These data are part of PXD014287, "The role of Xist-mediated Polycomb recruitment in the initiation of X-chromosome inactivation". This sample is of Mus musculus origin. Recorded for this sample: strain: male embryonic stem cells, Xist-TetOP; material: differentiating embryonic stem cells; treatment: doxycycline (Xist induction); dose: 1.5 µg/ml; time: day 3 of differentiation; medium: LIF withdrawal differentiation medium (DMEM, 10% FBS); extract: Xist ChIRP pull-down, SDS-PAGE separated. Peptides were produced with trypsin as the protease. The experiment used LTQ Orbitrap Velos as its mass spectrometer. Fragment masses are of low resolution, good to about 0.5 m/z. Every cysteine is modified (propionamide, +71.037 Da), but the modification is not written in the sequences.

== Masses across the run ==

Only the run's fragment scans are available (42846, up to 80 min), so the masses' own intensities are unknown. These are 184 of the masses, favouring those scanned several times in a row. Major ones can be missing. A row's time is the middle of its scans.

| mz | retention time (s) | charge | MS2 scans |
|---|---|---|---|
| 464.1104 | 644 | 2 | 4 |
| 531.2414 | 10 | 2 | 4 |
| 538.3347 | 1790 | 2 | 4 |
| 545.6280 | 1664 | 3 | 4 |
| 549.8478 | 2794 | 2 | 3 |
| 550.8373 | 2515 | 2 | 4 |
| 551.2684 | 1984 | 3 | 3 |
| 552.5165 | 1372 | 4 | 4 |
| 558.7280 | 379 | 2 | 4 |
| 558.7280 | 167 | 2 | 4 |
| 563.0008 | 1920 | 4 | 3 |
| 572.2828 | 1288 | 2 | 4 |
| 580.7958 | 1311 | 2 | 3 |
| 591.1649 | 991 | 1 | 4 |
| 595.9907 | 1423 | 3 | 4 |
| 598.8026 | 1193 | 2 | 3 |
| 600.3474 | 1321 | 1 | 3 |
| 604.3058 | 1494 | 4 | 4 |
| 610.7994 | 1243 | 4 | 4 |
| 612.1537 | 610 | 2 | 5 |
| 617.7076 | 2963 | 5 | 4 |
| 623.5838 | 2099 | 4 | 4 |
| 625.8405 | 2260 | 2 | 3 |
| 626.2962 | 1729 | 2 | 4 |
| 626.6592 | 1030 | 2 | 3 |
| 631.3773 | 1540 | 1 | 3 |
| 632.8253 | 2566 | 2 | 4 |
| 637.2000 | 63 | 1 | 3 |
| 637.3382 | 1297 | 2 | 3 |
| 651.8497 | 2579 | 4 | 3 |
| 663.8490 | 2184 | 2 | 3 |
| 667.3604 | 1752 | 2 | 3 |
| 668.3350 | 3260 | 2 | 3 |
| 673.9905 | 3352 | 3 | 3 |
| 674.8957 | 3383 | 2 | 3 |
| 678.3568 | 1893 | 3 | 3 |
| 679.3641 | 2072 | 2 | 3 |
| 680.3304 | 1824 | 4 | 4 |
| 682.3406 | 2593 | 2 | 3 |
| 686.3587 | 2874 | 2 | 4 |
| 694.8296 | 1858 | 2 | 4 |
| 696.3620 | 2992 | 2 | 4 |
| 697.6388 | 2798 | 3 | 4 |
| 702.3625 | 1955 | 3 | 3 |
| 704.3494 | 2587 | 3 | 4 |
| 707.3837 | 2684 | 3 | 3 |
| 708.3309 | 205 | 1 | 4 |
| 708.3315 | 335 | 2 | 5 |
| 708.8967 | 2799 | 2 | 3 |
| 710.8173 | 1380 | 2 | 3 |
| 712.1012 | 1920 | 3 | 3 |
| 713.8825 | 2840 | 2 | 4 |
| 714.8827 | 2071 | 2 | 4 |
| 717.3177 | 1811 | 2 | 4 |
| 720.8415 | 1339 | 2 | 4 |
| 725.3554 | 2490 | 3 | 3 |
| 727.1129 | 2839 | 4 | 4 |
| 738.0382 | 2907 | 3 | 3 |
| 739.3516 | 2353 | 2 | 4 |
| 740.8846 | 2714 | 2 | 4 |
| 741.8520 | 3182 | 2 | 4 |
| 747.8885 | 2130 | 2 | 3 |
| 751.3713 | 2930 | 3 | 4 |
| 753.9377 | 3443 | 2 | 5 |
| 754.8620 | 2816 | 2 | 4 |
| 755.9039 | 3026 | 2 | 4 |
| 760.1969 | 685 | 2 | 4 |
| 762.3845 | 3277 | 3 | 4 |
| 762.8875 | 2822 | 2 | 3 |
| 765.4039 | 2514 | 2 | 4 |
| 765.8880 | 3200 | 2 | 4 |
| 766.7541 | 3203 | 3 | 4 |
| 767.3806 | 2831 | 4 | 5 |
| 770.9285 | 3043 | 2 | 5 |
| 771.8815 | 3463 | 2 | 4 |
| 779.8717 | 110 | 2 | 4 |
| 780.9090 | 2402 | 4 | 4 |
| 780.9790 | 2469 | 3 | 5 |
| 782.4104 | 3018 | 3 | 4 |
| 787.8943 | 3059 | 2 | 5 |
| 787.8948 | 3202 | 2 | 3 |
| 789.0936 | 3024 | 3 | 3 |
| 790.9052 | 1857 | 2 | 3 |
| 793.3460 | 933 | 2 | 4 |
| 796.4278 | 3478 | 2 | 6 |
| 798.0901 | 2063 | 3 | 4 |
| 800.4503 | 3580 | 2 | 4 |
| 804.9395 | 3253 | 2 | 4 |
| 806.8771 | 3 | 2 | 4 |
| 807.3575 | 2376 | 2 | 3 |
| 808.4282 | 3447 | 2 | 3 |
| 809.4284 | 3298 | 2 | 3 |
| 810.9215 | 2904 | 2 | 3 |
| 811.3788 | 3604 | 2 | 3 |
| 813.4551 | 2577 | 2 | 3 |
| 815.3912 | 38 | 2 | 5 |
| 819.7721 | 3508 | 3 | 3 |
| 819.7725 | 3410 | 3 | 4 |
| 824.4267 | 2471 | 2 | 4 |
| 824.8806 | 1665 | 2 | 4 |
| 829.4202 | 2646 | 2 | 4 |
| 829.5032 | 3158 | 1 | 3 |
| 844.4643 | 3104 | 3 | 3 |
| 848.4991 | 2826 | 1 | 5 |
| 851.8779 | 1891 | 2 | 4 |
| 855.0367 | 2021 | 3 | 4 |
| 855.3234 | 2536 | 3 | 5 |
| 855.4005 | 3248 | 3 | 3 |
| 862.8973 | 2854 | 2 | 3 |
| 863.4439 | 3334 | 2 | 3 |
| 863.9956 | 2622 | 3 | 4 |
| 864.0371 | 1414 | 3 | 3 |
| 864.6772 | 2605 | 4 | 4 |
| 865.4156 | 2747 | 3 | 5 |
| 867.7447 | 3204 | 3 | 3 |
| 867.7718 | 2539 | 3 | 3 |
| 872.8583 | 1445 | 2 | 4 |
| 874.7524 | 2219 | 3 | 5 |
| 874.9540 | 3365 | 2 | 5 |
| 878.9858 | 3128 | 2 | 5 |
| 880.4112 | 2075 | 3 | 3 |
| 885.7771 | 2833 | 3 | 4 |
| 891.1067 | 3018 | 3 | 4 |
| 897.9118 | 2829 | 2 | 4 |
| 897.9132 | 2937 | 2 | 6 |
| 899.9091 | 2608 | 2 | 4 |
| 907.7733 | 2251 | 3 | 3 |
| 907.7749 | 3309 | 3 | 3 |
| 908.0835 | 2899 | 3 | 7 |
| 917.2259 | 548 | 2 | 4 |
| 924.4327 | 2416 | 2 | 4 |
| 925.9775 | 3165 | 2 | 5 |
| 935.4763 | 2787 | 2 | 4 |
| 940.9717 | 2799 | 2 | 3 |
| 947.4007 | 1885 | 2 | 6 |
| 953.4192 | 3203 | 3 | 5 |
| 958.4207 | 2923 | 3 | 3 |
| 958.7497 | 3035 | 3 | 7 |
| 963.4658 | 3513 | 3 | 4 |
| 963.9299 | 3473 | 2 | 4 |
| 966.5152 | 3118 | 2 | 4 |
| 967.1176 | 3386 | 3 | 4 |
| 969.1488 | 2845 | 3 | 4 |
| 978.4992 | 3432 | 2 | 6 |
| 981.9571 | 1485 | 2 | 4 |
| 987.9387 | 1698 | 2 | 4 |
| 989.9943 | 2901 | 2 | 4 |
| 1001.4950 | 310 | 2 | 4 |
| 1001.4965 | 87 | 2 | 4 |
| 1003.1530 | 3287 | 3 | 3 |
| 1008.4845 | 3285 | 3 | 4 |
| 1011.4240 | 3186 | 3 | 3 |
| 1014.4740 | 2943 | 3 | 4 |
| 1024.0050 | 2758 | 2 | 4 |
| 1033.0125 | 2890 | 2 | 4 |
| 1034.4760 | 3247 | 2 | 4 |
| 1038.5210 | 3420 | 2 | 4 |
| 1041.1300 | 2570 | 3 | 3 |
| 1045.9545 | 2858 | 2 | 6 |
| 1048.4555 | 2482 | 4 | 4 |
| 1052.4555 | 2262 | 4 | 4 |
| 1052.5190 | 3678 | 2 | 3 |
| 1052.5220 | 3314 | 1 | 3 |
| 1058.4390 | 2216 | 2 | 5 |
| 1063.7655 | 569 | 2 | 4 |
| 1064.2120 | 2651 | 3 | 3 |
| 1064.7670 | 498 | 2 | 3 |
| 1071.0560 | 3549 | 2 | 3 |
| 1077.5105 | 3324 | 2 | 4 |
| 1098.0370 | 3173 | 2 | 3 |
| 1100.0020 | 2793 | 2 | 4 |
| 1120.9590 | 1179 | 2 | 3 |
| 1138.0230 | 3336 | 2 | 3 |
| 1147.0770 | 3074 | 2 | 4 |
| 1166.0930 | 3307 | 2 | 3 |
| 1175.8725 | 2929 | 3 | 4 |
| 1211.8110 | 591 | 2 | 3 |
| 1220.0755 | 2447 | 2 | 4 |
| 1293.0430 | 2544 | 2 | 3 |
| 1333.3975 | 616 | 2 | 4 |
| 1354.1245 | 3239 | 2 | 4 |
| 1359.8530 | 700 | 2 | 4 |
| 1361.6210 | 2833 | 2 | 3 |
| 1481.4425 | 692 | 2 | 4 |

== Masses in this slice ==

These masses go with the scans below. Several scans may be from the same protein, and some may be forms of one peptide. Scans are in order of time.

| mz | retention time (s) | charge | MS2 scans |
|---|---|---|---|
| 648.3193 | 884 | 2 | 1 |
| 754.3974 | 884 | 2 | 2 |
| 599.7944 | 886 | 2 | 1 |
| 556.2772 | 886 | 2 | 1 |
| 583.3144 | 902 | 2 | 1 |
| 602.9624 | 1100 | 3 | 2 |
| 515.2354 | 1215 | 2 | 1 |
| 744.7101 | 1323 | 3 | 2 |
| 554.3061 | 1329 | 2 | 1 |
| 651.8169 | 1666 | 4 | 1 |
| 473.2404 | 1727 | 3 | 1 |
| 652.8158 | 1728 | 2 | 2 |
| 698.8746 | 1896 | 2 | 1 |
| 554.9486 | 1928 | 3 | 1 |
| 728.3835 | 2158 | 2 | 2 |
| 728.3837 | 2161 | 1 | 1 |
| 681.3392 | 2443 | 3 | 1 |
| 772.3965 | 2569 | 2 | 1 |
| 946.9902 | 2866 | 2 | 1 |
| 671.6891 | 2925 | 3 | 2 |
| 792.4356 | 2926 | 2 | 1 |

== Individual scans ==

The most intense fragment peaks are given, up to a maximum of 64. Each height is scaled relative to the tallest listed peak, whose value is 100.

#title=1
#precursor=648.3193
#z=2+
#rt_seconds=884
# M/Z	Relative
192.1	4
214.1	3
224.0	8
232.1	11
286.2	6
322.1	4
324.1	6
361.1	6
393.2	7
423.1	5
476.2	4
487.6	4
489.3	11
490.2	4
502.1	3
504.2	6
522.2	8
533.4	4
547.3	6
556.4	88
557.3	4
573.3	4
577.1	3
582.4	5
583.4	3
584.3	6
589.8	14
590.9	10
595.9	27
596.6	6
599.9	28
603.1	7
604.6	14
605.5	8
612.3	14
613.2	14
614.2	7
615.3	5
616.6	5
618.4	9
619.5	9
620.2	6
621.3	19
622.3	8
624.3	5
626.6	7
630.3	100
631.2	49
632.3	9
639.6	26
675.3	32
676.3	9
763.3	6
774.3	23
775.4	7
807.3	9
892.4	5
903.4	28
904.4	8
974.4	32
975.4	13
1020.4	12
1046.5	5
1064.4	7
Fragment annotation:
| m/z | ion |
|---|---|
| 232.1 | y2 +GR |
| 361.1 | y3 +E |
| 489.3 | y4 +K |
| 618.4 | y5 +E |
| 675.3 | y6 +G |
| 774.3 | y7 +V |
| 903.4 | y8 +E |
| 974.4 | y9 +A |
| 556.4 | y10²⁺ +H |
| 599.9 | y11²⁺ +S |
| 322.1 | b3 +PSH |
| 393.2 | b4 +A |
| 522.2 | b5 +E |
| 621.3 | b6 +V |
| 807.3 | b8 +GE |
| 1064.4 | b10 +KE |
| 214.1 | y2-H2O |
| 504.2 | b5-H2O |
| 1046.5 | b10-H2O |
| 639.6 | parent-H2O²⁺ |
| 490.2 | y4 M+1 |
| 622.3 | b6 M+1 |
| 676.3 | y6 M+1 |
| 775.4 | y7 M+1 |
| 904.4 | y8 M+1 |
| 975.4 | y9 M+1 |
Peptide: PSHAEVGEKEGR
Reliability: very high, 99%
From: Msx2-interacting protein (Spen, Q62504)

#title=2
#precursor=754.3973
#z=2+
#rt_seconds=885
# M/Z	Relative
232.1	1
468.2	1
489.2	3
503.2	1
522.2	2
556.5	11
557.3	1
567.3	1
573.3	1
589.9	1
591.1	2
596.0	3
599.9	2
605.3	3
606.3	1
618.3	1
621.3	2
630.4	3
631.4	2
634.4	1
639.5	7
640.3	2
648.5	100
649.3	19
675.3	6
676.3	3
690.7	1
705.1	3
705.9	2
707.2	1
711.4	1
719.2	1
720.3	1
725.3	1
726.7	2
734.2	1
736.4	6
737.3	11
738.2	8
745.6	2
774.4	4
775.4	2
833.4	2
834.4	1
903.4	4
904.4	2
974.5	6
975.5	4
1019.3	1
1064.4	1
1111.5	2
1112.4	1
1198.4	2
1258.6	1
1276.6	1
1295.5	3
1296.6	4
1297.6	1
Against scan 1, this peptide measures about 212.16 Da heavier. The peaks in common include scan 1's y4, y6, y7, y8, y9, y10²⁺ and y11²⁺. Moved by the same mass: scan 1's b4 to 605.3 (b6 here), b6 to 833.4 (b8 here), b10 to 1276.6 (b12 here).
Fragment annotation:
| m/z | ion |
|---|---|
| 489.2 | y4 |
| 675.3 | y6 +GE |
| 774.4 | y7 +V |
| 903.4 | y8 +E |
| 974.5 | y9 +A |
| 1111.5 | y10 +H |
| 556.5 | y10²⁺ |
| 599.9 | y11²⁺ +S |
| 1295.5 | y12 +P |
| 648.5 | y12²⁺ |
| 705.1 | y13²⁺ +L |
| 605.3 | b6 |
| 833.4 | b8 +EV |
| 1276.6 | b12 |
| 606.3 | b6 M+1 |
| 676.3 | y6 M+1 |
| 775.4 | y7 M+1 |
| 834.4 | b8 M+1 |
| 904.4 | y8 M+1 |
| 975.5 | y9 M+1 |
| 1112.4 | y10 M+1 |
Peptide: VLPSHAEVGEKEGR
Reliability: very high, 99%
From: Msx2-interacting protein (Spen, Q62504)

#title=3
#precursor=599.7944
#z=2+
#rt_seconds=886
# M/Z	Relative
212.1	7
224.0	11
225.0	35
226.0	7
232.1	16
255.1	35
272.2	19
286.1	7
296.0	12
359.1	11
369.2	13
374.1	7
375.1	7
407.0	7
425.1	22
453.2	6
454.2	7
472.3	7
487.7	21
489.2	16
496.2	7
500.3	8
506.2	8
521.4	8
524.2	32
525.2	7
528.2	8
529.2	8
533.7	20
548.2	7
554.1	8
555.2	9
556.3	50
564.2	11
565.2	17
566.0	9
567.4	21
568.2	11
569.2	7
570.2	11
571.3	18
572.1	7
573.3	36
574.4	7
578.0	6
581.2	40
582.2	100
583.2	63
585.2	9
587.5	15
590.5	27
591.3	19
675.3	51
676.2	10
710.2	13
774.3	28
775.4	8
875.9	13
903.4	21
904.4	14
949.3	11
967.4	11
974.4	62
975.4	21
Compared with scan 1, the neutral mass is about 97.05 Da lighter. The peaks in common include scan 1's y2, y4, y6, y7, y8, y9 and y10²⁺. Shifted by that mass: scan 1's b3 to 225.0 (b2 here), b4 to 296.0 (b3 here), b5 to 425.1 (b4 here), b6 to 524.2 (b5 here), b8 to 710.2 (b7 here).
Fragment annotation:
| m/z | ion |
|---|---|
| 232.1 | y2 +GR |
| 489.2 | y4 +KE |
| 675.3 | y6 +GE |
| 774.3 | y7 +V |
| 903.4 | y8 +E |
| 974.4 | y9 +A |
| 487.7 | y9²⁺ |
| 556.3 | y10²⁺ +H |
| 225.0 | b2 +SH |
| 296.0 | b3 +A |
| 425.1 | b4 +E |
| 524.2 | b5 +V |
| 581.2 | b6 +G |
| 710.2 | b7 +E |
| 967.4 | b9 +KE |
| 472.3 | y4-NH3 |
| 407.0 | b4-H2O |
| 506.2 | b5-H2O |
| 949.3 | b9-H2O |
| 496.2 | a5 |
| 525.2 | b5 M+1 |
| 676.2 | y6 M+1 |
| 775.4 | y7 M+1 |
| 904.4 | y8 M+1 |
| 975.4 | y9 M+1 |
Peptide: SHAEVGEKEGR
Reliability: very high, 99%
From: Msx2-interacting protein (Spen, Q62504)

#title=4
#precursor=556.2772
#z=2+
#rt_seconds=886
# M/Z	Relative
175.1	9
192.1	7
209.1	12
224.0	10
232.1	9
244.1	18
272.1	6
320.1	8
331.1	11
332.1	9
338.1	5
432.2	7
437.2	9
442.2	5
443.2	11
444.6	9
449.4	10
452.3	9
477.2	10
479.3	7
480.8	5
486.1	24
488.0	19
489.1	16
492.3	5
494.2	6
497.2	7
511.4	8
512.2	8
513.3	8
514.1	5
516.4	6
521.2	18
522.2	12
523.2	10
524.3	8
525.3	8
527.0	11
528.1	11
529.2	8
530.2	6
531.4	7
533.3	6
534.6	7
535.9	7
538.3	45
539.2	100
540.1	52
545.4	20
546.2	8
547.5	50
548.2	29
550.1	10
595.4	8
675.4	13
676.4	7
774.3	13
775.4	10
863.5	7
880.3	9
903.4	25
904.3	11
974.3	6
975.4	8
Relative to scan 3, this peptide measures about 87.03 Da lighter. Shared peaks include that scan's y2, y6, y7, y8 and y9. Moved by the same mass: scan 3's b3 to 209.1 (b2 here), b4 to 338.1 (b3 here), b5 to 437.2 (b4 here), b6 to 494.2 (b5 here), b9 to 880.3 (b8 here).
Fragment annotation:
| m/z | ion |
|---|---|
| 175.1 | y1 +R |
| 232.1 | y2 +G |
| 675.4 | y6 |
| 774.3 | y7 +V |
| 903.4 | y8 +E |
| 452.3 | y8²⁺ |
| 974.3 | y9 +A |
| 209.1 | b2 +HA |
| 338.1 | b3 +E |
| 437.2 | b4 +V |
| 494.2 | b5 +G |
| 880.3 | b8 +EKE |
| 192.1 | b2-NH3 |
| 320.1 | b3-H2O |
| 863.5 | b8-NH3 |
| 547.5 | parent-H2O²⁺ |
| 676.4 | y6 M+1 |
| 904.3 | y8 M+1 |
Peptide: HAEVGEKEGR
Reliability: very high, 99%
From: Msx2-interacting protein (Spen, Q62504)

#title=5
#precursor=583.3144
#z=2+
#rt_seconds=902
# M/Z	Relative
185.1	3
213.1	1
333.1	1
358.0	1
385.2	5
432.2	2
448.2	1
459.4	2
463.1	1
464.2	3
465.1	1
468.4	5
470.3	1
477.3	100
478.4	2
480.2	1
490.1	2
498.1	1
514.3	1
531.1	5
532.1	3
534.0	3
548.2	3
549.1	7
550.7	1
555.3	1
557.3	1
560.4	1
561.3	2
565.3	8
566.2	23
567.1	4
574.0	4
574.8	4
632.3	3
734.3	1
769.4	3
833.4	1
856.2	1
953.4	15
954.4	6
Against scan 2, the neutral mass is about 342.17 Da lighter. Shared peaks include that scan's b8. Moved by the same mass, divided by the ion's charge: scan 2's y6 to 333.1 (y3 here), y7 to 432.2 (y4 here), y9 to 632.3 (y6 here), y10 to 769.4 (y7 here), y10²⁺ to 385.2 (y7²⁺ here).
Fragment annotation:
| m/z | ion |
|---|---|
| 333.1 | y3 +GEK |
| 432.2 | y4 +V |
| 632.3 | y6 +AE |
| 769.4 | y7 +H |
| 385.2 | y7²⁺ |
| 953.4 | y9 +PS |
| 477.3 | y9²⁺ |
| 534.0 | y10²⁺ +L |
| 734.3 | b7 |
| 833.4 | b8 +V |
| 468.4 | y9-H2O²⁺ |
| 185.1 | a2 |
| 954.4 | y9 M+1 |
Peptide: VLPSHAEVGEK
Reliability: very high, 99%
From: Msx2-interacting protein (Spen, Q62504)

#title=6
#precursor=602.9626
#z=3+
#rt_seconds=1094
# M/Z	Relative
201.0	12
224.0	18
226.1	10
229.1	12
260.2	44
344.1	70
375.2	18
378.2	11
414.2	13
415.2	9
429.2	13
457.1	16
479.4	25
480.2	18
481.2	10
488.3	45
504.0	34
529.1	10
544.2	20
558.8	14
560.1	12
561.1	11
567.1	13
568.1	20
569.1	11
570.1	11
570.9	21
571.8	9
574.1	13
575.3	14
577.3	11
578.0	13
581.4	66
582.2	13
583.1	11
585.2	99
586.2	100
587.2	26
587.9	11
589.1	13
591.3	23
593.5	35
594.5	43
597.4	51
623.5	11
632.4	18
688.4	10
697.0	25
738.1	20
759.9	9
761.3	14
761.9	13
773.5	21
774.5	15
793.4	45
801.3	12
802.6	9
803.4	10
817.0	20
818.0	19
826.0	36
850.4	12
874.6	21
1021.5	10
Fragment annotation:
| m/z | ion |
|---|---|
| 593.5 | y5 |
| 850.4 | y7 +QE |
| 504.0 | y8²⁺ +R |
| 632.4 | y10²⁺ +QE |
| 697.0 | y11²⁺ +E |
| 761.3 | y12²⁺ +E |
| 826.0 | y13²⁺ +E |
| 544.2 | b4 |
| 801.3 | b6 +QE |
| 479.4 | b7²⁺ +R |
| 738.1 | b11²⁺ |
| 773.5 | b12²⁺ +A |
| 575.3 | y5-H2O |
| 817.0 | b13²⁺ or y13-H2O²⁺ |
| 597.4 | parent-H2O³⁺ |
Peptide: REEEQERQELFASR
Reliability: very high, 99%
From: Msx2-interacting protein (Spen, Q62504)

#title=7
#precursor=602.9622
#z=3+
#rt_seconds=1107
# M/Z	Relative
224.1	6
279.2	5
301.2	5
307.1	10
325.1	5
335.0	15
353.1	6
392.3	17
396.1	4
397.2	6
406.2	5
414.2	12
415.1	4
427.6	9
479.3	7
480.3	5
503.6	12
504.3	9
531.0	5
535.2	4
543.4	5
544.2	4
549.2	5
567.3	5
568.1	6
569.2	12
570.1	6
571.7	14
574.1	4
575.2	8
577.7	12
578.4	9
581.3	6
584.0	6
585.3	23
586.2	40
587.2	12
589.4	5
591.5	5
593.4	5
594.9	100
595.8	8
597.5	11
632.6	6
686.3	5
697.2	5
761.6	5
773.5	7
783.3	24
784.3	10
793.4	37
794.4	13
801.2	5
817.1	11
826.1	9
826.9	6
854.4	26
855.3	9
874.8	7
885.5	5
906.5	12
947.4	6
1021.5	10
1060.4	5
Same precursor as scan 6 and at about the same time. The peaks in common include that scan's b6, b7²⁺, y5, y8²⁺, y10²⁺, y12²⁺ and y13²⁺.
Fragment annotation:
| m/z | ion |
|---|---|
| 593.4 | y5 |
| 503.6 | y8²⁺ +RQE |
| 632.6 | y10²⁺ +QE |
| 761.6 | y12²⁺ +EE |
| 826.1 | y13²⁺ +E |
| 801.2 | b6 |
| 479.3 | b7²⁺ +R |
| 543.4 | b8²⁺ +Q |
| 397.2 | b3-H2O |
| 783.3 | b6-H2O |
| 817.1 | b13²⁺ or y13-H2O²⁺ |
| 784.3 | b6-H2O M+1 |
Peptide: REEEQERQELFASR
Reliability: very high, 99%
From: Msx2-interacting protein (Spen, Q62504)

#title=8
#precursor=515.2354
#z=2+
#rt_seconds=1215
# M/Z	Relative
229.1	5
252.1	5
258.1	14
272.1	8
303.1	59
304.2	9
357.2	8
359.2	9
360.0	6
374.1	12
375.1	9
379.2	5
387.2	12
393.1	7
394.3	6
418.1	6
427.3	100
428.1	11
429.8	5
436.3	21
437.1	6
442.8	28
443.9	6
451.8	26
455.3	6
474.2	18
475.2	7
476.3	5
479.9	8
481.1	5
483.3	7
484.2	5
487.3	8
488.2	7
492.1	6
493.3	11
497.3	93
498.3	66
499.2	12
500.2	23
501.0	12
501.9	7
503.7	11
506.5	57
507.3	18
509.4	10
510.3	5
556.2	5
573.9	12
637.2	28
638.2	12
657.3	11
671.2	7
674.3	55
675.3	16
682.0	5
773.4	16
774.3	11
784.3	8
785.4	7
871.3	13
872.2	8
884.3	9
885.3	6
Fragment annotation:
| m/z | ion |
|---|---|
| 272.1 | y2 +PR |
| 359.2 | y3 +S |
| 474.2 | y4 +D |
| 637.2 | y5 +Y |
| 784.3 | y6 +F |
| 871.3 | y7 +S |
| 436.3 | y7²⁺ |
| 393.1 | b4 |
| 556.2 | b5 +Y |
| 671.2 | b6 +D |
| 427.3 | y7-H2O²⁺ |
| 506.5 | parent-H2O²⁺ |
| 475.2 | y4 M+1 |
| 638.2 | y5 M+1 |
| 872.2 | y7 M+1 |
Peptide: ASSFYDSPR
Reliability: very high, 99%
From: Msx2-interacting protein (Spen, Q62504)

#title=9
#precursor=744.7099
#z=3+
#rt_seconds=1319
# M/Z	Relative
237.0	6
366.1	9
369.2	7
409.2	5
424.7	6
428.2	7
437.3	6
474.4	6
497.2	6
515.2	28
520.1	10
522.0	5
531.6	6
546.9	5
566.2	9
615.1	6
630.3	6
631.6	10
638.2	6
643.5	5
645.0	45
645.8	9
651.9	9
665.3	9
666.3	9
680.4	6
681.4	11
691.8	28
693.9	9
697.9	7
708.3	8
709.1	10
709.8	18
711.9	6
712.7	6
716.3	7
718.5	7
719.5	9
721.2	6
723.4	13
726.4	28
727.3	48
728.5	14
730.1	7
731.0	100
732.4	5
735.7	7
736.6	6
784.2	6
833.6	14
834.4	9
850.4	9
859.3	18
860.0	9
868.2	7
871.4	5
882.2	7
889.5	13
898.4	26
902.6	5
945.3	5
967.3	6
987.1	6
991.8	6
Fragment annotation:
| m/z | ion |
|---|---|
| 428.2 | y4 |
| 515.2 | y5 +S |
| 630.3 | y6 +D |
| 945.3 | y9 +VTD |
| 643.5 | y12²⁺ +PQD |
| 691.8 | y13²⁺ +P |
| 834.4 | y16²⁺ +VGK |
| 898.4 | y17²⁺ +E |
| 437.3 | b4 |
| 566.2 | b5 +E |
| 665.3 | b6 +V |
| 850.4 | b8 +GK |
| 693.9 | b13²⁺ |
| 859.3 | b16²⁺ +TDD |
| 727.3 | y7-H2O |
| 889.5 | y17-H2O²⁺ |
| 728.5 | y7-H2O M+1 |
Peptide: SLVHEVGKPPQDVTDDSPPSK
Reliability: very high, 99%
From: Msx2-interacting protein (Spen, Q62504)

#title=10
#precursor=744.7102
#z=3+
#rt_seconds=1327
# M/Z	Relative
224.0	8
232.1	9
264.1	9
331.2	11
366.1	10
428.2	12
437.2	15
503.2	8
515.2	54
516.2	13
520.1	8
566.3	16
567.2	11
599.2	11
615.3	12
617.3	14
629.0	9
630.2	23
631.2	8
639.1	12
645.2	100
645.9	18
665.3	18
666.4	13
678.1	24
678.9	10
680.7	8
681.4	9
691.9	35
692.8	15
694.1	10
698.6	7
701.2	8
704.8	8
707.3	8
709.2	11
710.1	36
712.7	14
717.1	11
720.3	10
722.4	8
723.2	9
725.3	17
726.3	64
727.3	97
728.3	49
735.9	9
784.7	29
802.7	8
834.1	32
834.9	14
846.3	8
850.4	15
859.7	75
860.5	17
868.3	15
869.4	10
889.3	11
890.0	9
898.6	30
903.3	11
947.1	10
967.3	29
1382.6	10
Same precursor as scan 9 and at about the same time. The peaks in common include scan 9's b13²⁺, b16²⁺, y4, y5, y6, y13²⁺, y16²⁺ and y17²⁺.
Fragment annotation:
| m/z | ion |
|---|---|
| 331.2 | y3 +PSK |
| 428.2 | y4 +P |
| 515.2 | y5 +S |
| 630.2 | y6 +D |
| 846.3 | y8 +TD |
| 1382.6 | y13 |
| 691.9 | y13²⁺ |
| 784.7 | y15²⁺ +GK |
| 834.1 | y16²⁺ +V |
| 898.6 | y17²⁺ +E |
| 967.3 | y18²⁺ +H |
| 645.2 | y18³⁺ |
| 678.1 | y19³⁺ +V |
| 437.2 | b4 |
| 566.3 | b5 +E |
| 665.3 | b6 +V |
| 722.4 | b7 +G |
| 850.4 | b8 +K |
| 694.1 | b13²⁺ |
| 859.7 | b16²⁺ +TDD |
| 903.3 | b17²⁺ +S |
| 516.2 | y5 M+1 |
| 631.2 | y6 M+1 |
Peptide: SLVHEVGKPPQDVTDDSPPSK
Reliability: very high, 99%
From: Msx2-interacting protein (Spen, Q62504)

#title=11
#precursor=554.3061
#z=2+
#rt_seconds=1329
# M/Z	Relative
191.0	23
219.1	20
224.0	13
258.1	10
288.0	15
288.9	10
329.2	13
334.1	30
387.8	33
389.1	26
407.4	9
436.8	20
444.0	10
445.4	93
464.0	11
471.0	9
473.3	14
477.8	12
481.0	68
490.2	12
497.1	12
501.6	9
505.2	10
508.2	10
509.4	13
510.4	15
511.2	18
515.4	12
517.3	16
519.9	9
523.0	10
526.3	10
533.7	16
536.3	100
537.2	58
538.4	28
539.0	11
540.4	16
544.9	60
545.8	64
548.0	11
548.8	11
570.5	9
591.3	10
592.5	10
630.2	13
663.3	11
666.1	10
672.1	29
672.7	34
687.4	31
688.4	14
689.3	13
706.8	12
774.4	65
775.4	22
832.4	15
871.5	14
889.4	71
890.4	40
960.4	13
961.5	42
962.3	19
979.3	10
Fragment annotation:
| m/z | ion |
|---|---|
| 389.1 | y3 +IEK |
| 517.3 | y4 +K |
| 687.4 | y6 +GL |
| 774.4 | y7 +S |
| 387.8 | y7²⁺ |
| 889.4 | y8 +D |
| 445.4 | y8²⁺ |
| 960.4 | y9 +A |
| 481.0 | y9²⁺ |
| 219.1 | b2 +FA |
| 334.1 | b3 +D |
| 591.3 | b6 +SGL |
| 832.4 | b8 +KI |
| 961.5 | b9 +E |
| 258.1 | y2-H2O |
| 191.0 | a2 |
| 544.9 | parent-H2O²⁺ |
| 688.4 | y6 M+1 |
| 775.4 | y7 M+1 |
| 890.4 | y8 M+1 |
| 962.3 | b9 M+1 |
Peptide: FADSGLKIEK
Reliability: very high, 99%
From: Msx2-interacting protein (Spen, Q62504)

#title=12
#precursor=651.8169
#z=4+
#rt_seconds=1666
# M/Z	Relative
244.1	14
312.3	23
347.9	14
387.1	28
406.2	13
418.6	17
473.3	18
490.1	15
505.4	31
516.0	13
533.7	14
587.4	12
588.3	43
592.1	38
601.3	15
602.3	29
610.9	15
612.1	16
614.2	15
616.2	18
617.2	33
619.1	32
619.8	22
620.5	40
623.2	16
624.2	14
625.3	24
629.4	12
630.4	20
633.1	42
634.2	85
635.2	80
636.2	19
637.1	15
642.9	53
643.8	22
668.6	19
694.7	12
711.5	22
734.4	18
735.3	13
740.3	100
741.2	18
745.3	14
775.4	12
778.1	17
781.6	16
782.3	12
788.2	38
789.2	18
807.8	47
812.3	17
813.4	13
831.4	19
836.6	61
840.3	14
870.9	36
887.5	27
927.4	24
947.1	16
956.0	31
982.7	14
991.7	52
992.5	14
Fragment annotation:
| m/z | ion |
|---|---|
| 473.3 | y4 |
| 602.3 | y5 +E |
| 831.4 | y7 +TQ |
| 778.1 | y14²⁺ |
| 870.9 | y16²⁺ +GE |
| 927.4 | y17²⁺ +L |
| 619.1 | y17³⁺ |
| 956.0 | y18²⁺ +G |
| 991.7 | y19²⁺ +A |
| 740.3 | y21³⁺ +VH |
| 807.8 | y23³⁺ +SD |
| 836.6 | y24³⁺ +S |
| 387.1 | b4 |
| 623.2 | b6 +VH |
| 312.3 | b6²⁺ |
| 347.9 | b7²⁺ +A |
| 633.1 | b13²⁺ |
| 887.5 | b18²⁺ |
| 592.1 | b18³⁺ |
| 244.1 | y2 or a3 |
Peptide: PSSDVHAGLGELTHGSVETQETQPK
Reliability: very high, 99%
From: Msx2-interacting protein (Spen, Q62504)

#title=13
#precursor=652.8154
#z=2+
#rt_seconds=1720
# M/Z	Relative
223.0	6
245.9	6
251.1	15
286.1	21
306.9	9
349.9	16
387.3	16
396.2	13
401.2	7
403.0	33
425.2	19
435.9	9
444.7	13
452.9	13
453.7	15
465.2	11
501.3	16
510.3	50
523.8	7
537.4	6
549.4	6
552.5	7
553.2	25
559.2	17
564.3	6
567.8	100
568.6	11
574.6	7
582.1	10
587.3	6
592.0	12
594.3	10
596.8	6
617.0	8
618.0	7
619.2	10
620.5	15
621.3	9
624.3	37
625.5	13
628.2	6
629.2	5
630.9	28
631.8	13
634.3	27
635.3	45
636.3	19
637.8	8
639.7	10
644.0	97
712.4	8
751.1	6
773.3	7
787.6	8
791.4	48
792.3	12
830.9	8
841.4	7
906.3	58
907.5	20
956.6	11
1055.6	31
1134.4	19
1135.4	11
Fragment annotation:
| m/z | ion |
|---|---|
| 425.2 | y3 +SYR |
| 553.2 | y4 +Q |
| 791.4 | y6 +HT |
| 396.2 | y6²⁺ |
| 906.3 | y7 +D |
| 453.7 | y7²⁺ |
| 510.3 | y8²⁺ +I |
| 1134.4 | y9 +D |
| 567.8 | y9²⁺ |
| 624.3 | y10²⁺ +I |
| 286.1 | b3 +GID |
| 773.3 | y6-H2O |
| 501.3 | y8-H2O²⁺ |
| 644.0 | parent-H2O²⁺ |
| 792.3 | y6 M+1 |
| 907.5 | y7 M+1 |
| 1135.4 | y9 M+1 |
Peptide: GIDIDHTQSYR
Reliability: very high, 99%
From: Msx2-interacting protein (Spen, Q62504)

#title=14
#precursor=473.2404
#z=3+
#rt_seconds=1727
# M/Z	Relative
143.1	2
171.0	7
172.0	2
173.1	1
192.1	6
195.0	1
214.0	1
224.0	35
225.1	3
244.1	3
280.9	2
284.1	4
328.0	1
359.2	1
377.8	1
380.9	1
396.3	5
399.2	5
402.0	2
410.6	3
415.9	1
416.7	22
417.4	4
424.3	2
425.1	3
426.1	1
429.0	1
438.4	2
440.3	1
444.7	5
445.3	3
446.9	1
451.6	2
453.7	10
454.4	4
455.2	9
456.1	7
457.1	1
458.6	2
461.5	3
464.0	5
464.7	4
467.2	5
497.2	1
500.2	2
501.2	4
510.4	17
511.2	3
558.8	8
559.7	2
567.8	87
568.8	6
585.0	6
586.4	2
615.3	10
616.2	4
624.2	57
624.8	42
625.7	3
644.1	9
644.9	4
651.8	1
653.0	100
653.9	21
Compared with scan 13, the neutral mass is about 113.08 Da heavier. Recurring here: scan 13's y3, y6²⁺, y7²⁺, y8²⁺, y9²⁺ and y10²⁺. Moved by the same mass: scan 13's b3 to 399.2 (b4 here).
Fragment annotation:
| m/z | ion |
|---|---|
| 425.1 | y3 +SYR |
| 396.3 | y6²⁺ +HTQ |
| 453.7 | y7²⁺ +D |
| 510.4 | y8²⁺ +I |
| 567.8 | y9²⁺ +D |
| 624.2 | y10²⁺ +I |
| 416.7 | y10³⁺ |
| 653.0 | y11²⁺ +G |
| 171.0 | b2 +LG |
| 284.1 | b3 +I |
| 399.2 | b4 +D |
| 558.8 | y9-H2O²⁺ |
| 615.3 | y10-H2O²⁺ |
| 644.1 | y11-H2O²⁺ or y11-NH3²⁺ |
| 426.1 | y3 M+1 |
Peptide: LGIDIDHTQSYR
Reliability: very high, 99%
From: Msx2-interacting protein (Spen, Q62504)

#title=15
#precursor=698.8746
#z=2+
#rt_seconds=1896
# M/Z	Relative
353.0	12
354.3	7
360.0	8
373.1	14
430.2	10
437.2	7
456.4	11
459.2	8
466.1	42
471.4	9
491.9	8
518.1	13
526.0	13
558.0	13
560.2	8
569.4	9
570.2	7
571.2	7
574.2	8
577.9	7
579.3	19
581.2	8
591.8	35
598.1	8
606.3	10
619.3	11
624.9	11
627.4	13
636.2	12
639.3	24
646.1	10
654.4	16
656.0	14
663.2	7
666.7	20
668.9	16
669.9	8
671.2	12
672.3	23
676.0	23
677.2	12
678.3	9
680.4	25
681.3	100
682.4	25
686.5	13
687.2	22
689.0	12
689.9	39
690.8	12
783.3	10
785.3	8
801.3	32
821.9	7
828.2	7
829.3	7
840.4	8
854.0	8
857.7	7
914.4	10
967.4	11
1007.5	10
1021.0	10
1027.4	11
Fragment annotation:
| m/z | ion |
|---|---|
| 373.1 | y3 +PEK |
| 430.2 | y4 +G |
| 558.0 | y5 +Q |
| 672.3 | y6 +N |
| 801.3 | y7 +E |
| 914.4 | y8 +L |
| 1027.4 | y9 +L |
| 967.4 | b8 |
| 783.3 | y7-H2O |
| 353.0 | b3-NH3 |
| 466.1 | b4-NH3 |
| 579.3 | b5-NH3 |
| 1007.5 | b9-NH3 |
| 689.9 | parent-H2O²⁺ |
Peptide: QLQLLENQGPEK
Reliability: very high, 99%
From: Msx2-interacting protein (Spen, Q62504)

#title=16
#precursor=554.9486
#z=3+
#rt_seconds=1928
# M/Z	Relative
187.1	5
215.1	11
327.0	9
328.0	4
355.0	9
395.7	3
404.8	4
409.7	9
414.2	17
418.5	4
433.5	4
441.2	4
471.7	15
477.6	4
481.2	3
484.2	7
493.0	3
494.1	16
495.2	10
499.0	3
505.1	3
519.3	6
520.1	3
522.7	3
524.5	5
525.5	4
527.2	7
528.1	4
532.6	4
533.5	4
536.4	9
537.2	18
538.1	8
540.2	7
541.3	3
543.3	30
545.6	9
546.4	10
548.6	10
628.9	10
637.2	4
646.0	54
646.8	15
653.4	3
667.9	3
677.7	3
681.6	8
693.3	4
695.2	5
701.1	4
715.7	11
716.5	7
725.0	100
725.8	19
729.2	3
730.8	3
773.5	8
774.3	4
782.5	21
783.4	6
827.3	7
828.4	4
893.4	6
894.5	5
Fragment annotation:
| m/z | ion |
|---|---|
| 827.3 | y6 |
| 414.2 | y6²⁺ |
| 519.3 | y8²⁺ +PI |
| 646.0 | y10²⁺ +PR |
| 681.6 | y11²⁺ +A |
| 725.0 | y12²⁺ +S |
| 782.5 | y13²⁺ +D |
| 215.1 | b2 +VD |
| 773.5 | y13-H2O²⁺ |
| 355.0 | b4-H2O |
| 409.7 | b8-H2O²⁺ |
| 828.4 | y6 M+1 |
Peptide: VDSAPRPIPSWYM[Oxidation]K
Reliability: high, 85%
Competing matches: VDSAPRPIPSW[Oxidation]YMK - very low, 10%
From: Msx2-interacting protein (Spen, Q62504)

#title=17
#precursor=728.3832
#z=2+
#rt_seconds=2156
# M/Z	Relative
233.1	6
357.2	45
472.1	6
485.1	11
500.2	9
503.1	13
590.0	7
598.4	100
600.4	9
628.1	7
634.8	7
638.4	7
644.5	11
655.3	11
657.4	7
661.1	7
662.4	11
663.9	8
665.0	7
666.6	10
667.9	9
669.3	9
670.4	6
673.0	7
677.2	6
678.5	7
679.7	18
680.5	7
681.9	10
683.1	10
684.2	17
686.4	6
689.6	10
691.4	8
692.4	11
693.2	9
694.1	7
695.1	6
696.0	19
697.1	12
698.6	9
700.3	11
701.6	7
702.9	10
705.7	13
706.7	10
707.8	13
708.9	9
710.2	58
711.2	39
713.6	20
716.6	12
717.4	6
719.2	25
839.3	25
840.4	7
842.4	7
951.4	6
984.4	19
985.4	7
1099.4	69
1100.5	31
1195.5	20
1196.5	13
Fragment annotation:
| m/z | ion |
|---|---|
| 357.2 | y3 +PLK |
| 842.4 | y7 |
| 1195.5 | y11 |
| 598.4 | y11²⁺ |
| 1099.4 | b10 |
| 1196.5 | b11 +P |
| 655.3 | b12²⁺ +L |
| 233.1 | a2 |
| 984.4 | b9 or y9 |
| 719.2 | parent-H2O²⁺ |
| 1100.5 | b10 M+1 |
Peptide: PYPNAAVRDDPLK
Reliability: very high, 99%
From: Msx2-interacting protein (Spen, Q62504)

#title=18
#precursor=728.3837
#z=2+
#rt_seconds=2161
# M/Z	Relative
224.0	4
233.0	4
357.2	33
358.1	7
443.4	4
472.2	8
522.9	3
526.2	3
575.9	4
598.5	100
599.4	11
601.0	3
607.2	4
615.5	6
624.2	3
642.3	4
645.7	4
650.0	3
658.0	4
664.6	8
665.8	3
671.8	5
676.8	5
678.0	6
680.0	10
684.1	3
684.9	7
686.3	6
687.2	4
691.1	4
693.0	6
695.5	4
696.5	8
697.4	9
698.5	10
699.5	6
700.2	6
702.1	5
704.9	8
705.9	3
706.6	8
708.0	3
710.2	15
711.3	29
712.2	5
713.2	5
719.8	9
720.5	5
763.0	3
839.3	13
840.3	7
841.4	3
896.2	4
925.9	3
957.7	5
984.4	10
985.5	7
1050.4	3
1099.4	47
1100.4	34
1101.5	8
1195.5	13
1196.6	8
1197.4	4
The same precursor as scan 17 and at about the same time. The peaks in common include that scan's b10, y3, y11 and y11²⁺.
Fragment annotation:
| m/z | ion |
|---|---|
| 357.2 | y3 +PLK |
| 1195.5 | y11 |
| 598.5 | y11²⁺ |
| 680.0 | y12²⁺ +Y |
| 358.1 | b3 +PYP |
| 1099.4 | b10 |
| 526.2 | b5-NH3 |
| 233.0 | a2 |
| 984.4 | b9 or y9 |
| 1100.4 | b10 M+1 |
Peptide: PYPNAAVRDDPLK
Reliability: very high, 99%
From: Msx2-interacting protein (Spen, Q62504)

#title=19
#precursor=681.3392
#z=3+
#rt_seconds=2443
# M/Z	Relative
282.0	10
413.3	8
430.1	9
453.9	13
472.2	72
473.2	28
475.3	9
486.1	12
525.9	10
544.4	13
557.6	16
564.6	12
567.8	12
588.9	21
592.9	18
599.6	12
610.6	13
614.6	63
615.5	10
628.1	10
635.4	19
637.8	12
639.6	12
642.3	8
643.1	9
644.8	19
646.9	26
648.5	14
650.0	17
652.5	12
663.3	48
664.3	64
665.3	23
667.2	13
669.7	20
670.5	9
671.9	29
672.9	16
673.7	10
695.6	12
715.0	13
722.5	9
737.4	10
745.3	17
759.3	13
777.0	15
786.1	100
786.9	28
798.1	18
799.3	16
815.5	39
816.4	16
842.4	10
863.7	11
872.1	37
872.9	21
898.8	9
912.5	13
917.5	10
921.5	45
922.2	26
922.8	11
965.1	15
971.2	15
Fragment annotation:
| m/z | ion |
|---|---|
| 472.2 | y4 |
| 715.0 | y12²⁺ |
| 815.5 | y14²⁺ +NS |
| 872.1 | y15²⁺ +L |
| 921.5 | y16²⁺ +V |
| 965.1 | y17²⁺ +S |
| 413.3 | b4 |
| 635.4 | b12²⁺ |
| 786.1 | b14²⁺ +WD |
| 557.6 | y9²⁺ or b11²⁺ |
| 614.6 | y16³⁺ or b6 |
| 473.2 | y4 M+1 |
Peptide: LSVLNSEGEPSRWDPPMK
Reliability: very high, 99%
From: Msx2-interacting protein (Spen, Q62504)

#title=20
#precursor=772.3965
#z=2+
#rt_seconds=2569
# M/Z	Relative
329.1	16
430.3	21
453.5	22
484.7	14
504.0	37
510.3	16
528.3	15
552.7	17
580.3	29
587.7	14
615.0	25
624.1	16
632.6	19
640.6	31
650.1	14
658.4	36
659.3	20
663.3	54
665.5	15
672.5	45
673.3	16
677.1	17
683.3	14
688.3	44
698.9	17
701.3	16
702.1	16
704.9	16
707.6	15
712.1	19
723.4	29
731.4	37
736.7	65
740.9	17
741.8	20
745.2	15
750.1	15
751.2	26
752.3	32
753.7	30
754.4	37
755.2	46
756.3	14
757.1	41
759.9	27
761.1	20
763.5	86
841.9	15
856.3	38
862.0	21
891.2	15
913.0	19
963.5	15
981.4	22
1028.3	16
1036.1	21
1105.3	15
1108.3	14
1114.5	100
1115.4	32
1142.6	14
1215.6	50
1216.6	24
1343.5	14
Fragment annotation:
| m/z | ion |
|---|---|
| 504.0 | y4 |
| 688.3 | y6 +AL |
| 1114.5 | y10 |
| 1215.6 | y11 +T |
| 1343.5 | y12 +Q |
| 672.5 | y12²⁺ |
| 736.7 | y13²⁺ +E |
| 329.1 | b3 +AEQ |
| 856.3 | b8 |
| 751.2 | b7-H2O |
| 763.5 | parent-H2O²⁺ |
| 1115.4 | y10 M+1 |
| 1216.6 | y11 M+1 |
Peptide: AEQTPELSALDLEK
Reliability: high, 90%
From: Msx2-interacting protein (Spen, Q62504)

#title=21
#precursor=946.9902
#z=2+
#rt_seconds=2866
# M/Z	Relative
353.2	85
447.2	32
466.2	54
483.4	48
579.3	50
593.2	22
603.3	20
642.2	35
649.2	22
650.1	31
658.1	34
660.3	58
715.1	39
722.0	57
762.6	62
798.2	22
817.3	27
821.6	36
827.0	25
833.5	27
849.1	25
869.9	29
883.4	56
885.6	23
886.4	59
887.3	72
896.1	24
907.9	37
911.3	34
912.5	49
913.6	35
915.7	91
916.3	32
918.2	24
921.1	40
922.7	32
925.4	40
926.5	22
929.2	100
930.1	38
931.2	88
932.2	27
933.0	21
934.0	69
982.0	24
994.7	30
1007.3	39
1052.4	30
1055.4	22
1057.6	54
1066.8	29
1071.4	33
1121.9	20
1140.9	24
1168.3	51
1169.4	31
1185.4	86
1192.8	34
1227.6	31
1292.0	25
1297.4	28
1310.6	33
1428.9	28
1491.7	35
Fragment annotation:
| m/z | ion |
|---|---|
| 660.3 | y5 |
| 886.4 | y7 +PE |
| 1071.4 | y9 +QG |
| 1185.4 | y10 +N |
| 593.2 | y10²⁺ |
| 353.2 | b3 +[Gln->pyro-Glu]-QLQ |
| 466.2 | b4 +L |
| 579.3 | b5 +L |
| 1007.3 | b9 |
Peptide: [Gln->pyro-Glu]-QLQLLENQGPEKEEVR
Reliability: high, 90%
From: Msx2-interacting protein (Spen, Q62504)

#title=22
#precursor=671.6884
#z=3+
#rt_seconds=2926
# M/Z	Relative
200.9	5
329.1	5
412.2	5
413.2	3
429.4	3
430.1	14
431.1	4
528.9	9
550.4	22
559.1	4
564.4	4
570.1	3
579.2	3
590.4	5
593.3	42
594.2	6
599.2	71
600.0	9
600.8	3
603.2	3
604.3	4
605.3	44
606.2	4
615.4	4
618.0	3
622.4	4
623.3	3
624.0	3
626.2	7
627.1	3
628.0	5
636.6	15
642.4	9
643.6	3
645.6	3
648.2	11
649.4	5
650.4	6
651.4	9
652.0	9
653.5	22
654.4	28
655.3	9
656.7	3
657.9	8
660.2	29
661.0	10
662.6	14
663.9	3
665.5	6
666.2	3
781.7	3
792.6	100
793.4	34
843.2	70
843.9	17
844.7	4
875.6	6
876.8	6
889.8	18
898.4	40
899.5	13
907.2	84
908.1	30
Fragment annotation:
| m/z | ion |
|---|---|
| 792.6 | y14²⁺ |
| 528.9 | y14³⁺ |
| 843.2 | y15²⁺ +T |
| 907.2 | y16²⁺ +Q |
| 605.3 | y16³⁺ |
| 648.2 | y17³⁺ +E |
| 200.9 | b2 +AE |
| 329.1 | b3 +Q |
| 430.1 | b4 +T |
| 412.2 | b4-H2O |
| 431.1 | b4 M+1 |
Peptide: AEQTPELSALDLEKLEAR
Reliability: high, 90%
From: Msx2-interacting protein (Spen, Q62504)

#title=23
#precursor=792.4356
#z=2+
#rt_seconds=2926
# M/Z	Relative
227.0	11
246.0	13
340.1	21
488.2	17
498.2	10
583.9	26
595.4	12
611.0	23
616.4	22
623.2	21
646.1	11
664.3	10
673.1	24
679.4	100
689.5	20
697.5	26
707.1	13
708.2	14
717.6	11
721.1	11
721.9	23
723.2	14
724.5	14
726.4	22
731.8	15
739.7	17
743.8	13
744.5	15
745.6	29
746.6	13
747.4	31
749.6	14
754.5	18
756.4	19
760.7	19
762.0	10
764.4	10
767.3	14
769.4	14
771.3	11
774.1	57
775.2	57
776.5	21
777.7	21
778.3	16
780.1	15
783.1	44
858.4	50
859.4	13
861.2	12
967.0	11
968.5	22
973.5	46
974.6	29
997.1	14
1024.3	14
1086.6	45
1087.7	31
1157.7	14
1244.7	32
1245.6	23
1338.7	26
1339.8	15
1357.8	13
Fragment annotation:
| m/z | ion |
|---|---|
| 246.0 | y2 +AR |
| 488.2 | y4 +LE |
| 616.4 | y5 +K |
| 858.4 | y7 +LE |
| 973.5 | y8 +D |
| 1086.6 | y9 +L |
| 1157.7 | y10 +A |
| 1244.7 | y11 +S |
| 1357.8 | y12 +L |
| 679.4 | y12²⁺ |
| 227.0 | b2 +PE |
| 340.1 | b3 +L |
| 498.2 | b5 +SA |
| 726.4 | b7 +LD |
| 968.5 | b9 +LE |
| 1338.7 | b12 +KLE |
| 783.1 | parent-H2O²⁺ |
| 859.4 | y7 M+1 |
| 974.6 | y8 M+1 |
| 1087.7 | y9 M+1 |
| 1245.6 | y11 M+1 |
Peptide: PELSALDLEKLEAR
Reliability: very high, 99%
From: Msx2-interacting protein (Spen, Q62504)

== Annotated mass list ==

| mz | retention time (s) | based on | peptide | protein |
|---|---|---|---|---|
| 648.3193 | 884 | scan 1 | PSHAEVGEKEGR | Spen |
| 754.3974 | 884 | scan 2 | VLPSHAEVGEKEGR | Spen |
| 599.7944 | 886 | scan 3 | SHAEVGEKEGR | Spen |
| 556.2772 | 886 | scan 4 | HAEVGEKEGR | Spen |
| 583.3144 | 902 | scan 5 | VLPSHAEVGEK | Spen |
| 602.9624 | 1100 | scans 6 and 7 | REEEQERQELFASR | Spen |
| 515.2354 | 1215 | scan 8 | ASSFYDSPR | Spen |
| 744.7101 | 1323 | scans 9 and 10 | SLVHEVGKPPQDVTDDSPPSK | Spen |
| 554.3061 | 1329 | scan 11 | FADSGLKIEK | Spen |
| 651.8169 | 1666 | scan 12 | PSSDVHAGLGELTHGSVETQETQPK | Spen |
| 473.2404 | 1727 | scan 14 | LGIDIDHTQSYR | Spen |
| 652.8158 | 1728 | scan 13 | GIDIDHTQSYR | Spen |
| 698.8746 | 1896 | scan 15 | QLQLLENQGPEK | Spen |
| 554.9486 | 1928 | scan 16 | VDSAPRPIPSWYM[Oxidation]K (site uncertain) | Spen |
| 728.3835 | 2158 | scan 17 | PYPNAAVRDDPLK | Spen |
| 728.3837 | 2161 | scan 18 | PYPNAAVRDDPLK | Spen |
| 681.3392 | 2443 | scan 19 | LSVLNSEGEPSRWDPPMK | Spen |
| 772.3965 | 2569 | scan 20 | AEQTPELSALDLEK | Spen |
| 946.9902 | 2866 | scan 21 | [Gln->pyro-Glu]-QLQLLENQGPEKEEVR | Spen |
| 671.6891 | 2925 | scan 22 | AEQTPELSALDLEKLEAR | Spen |
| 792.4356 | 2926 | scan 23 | PELSALDLEKLEAR | Spen |

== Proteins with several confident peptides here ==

- Scans 1, 2, 3, 4, 5, 6, 7, 8, 9, 10, 11, 12, 13, 14, 15, 16, 17, 18, 19, 20, 21, 22 and 23: 20 peptides of Msx2-interacting protein (Spen, Q62504). These scans cover residues 961-974, 983-1000, 1004-1013, 1095-1119, 1130-1145, 1174-1185, 1221-1241, 1311-1323, 1343-1360, 1410-1418, 1498-1511 and 1531-1544 of its 3644 residues.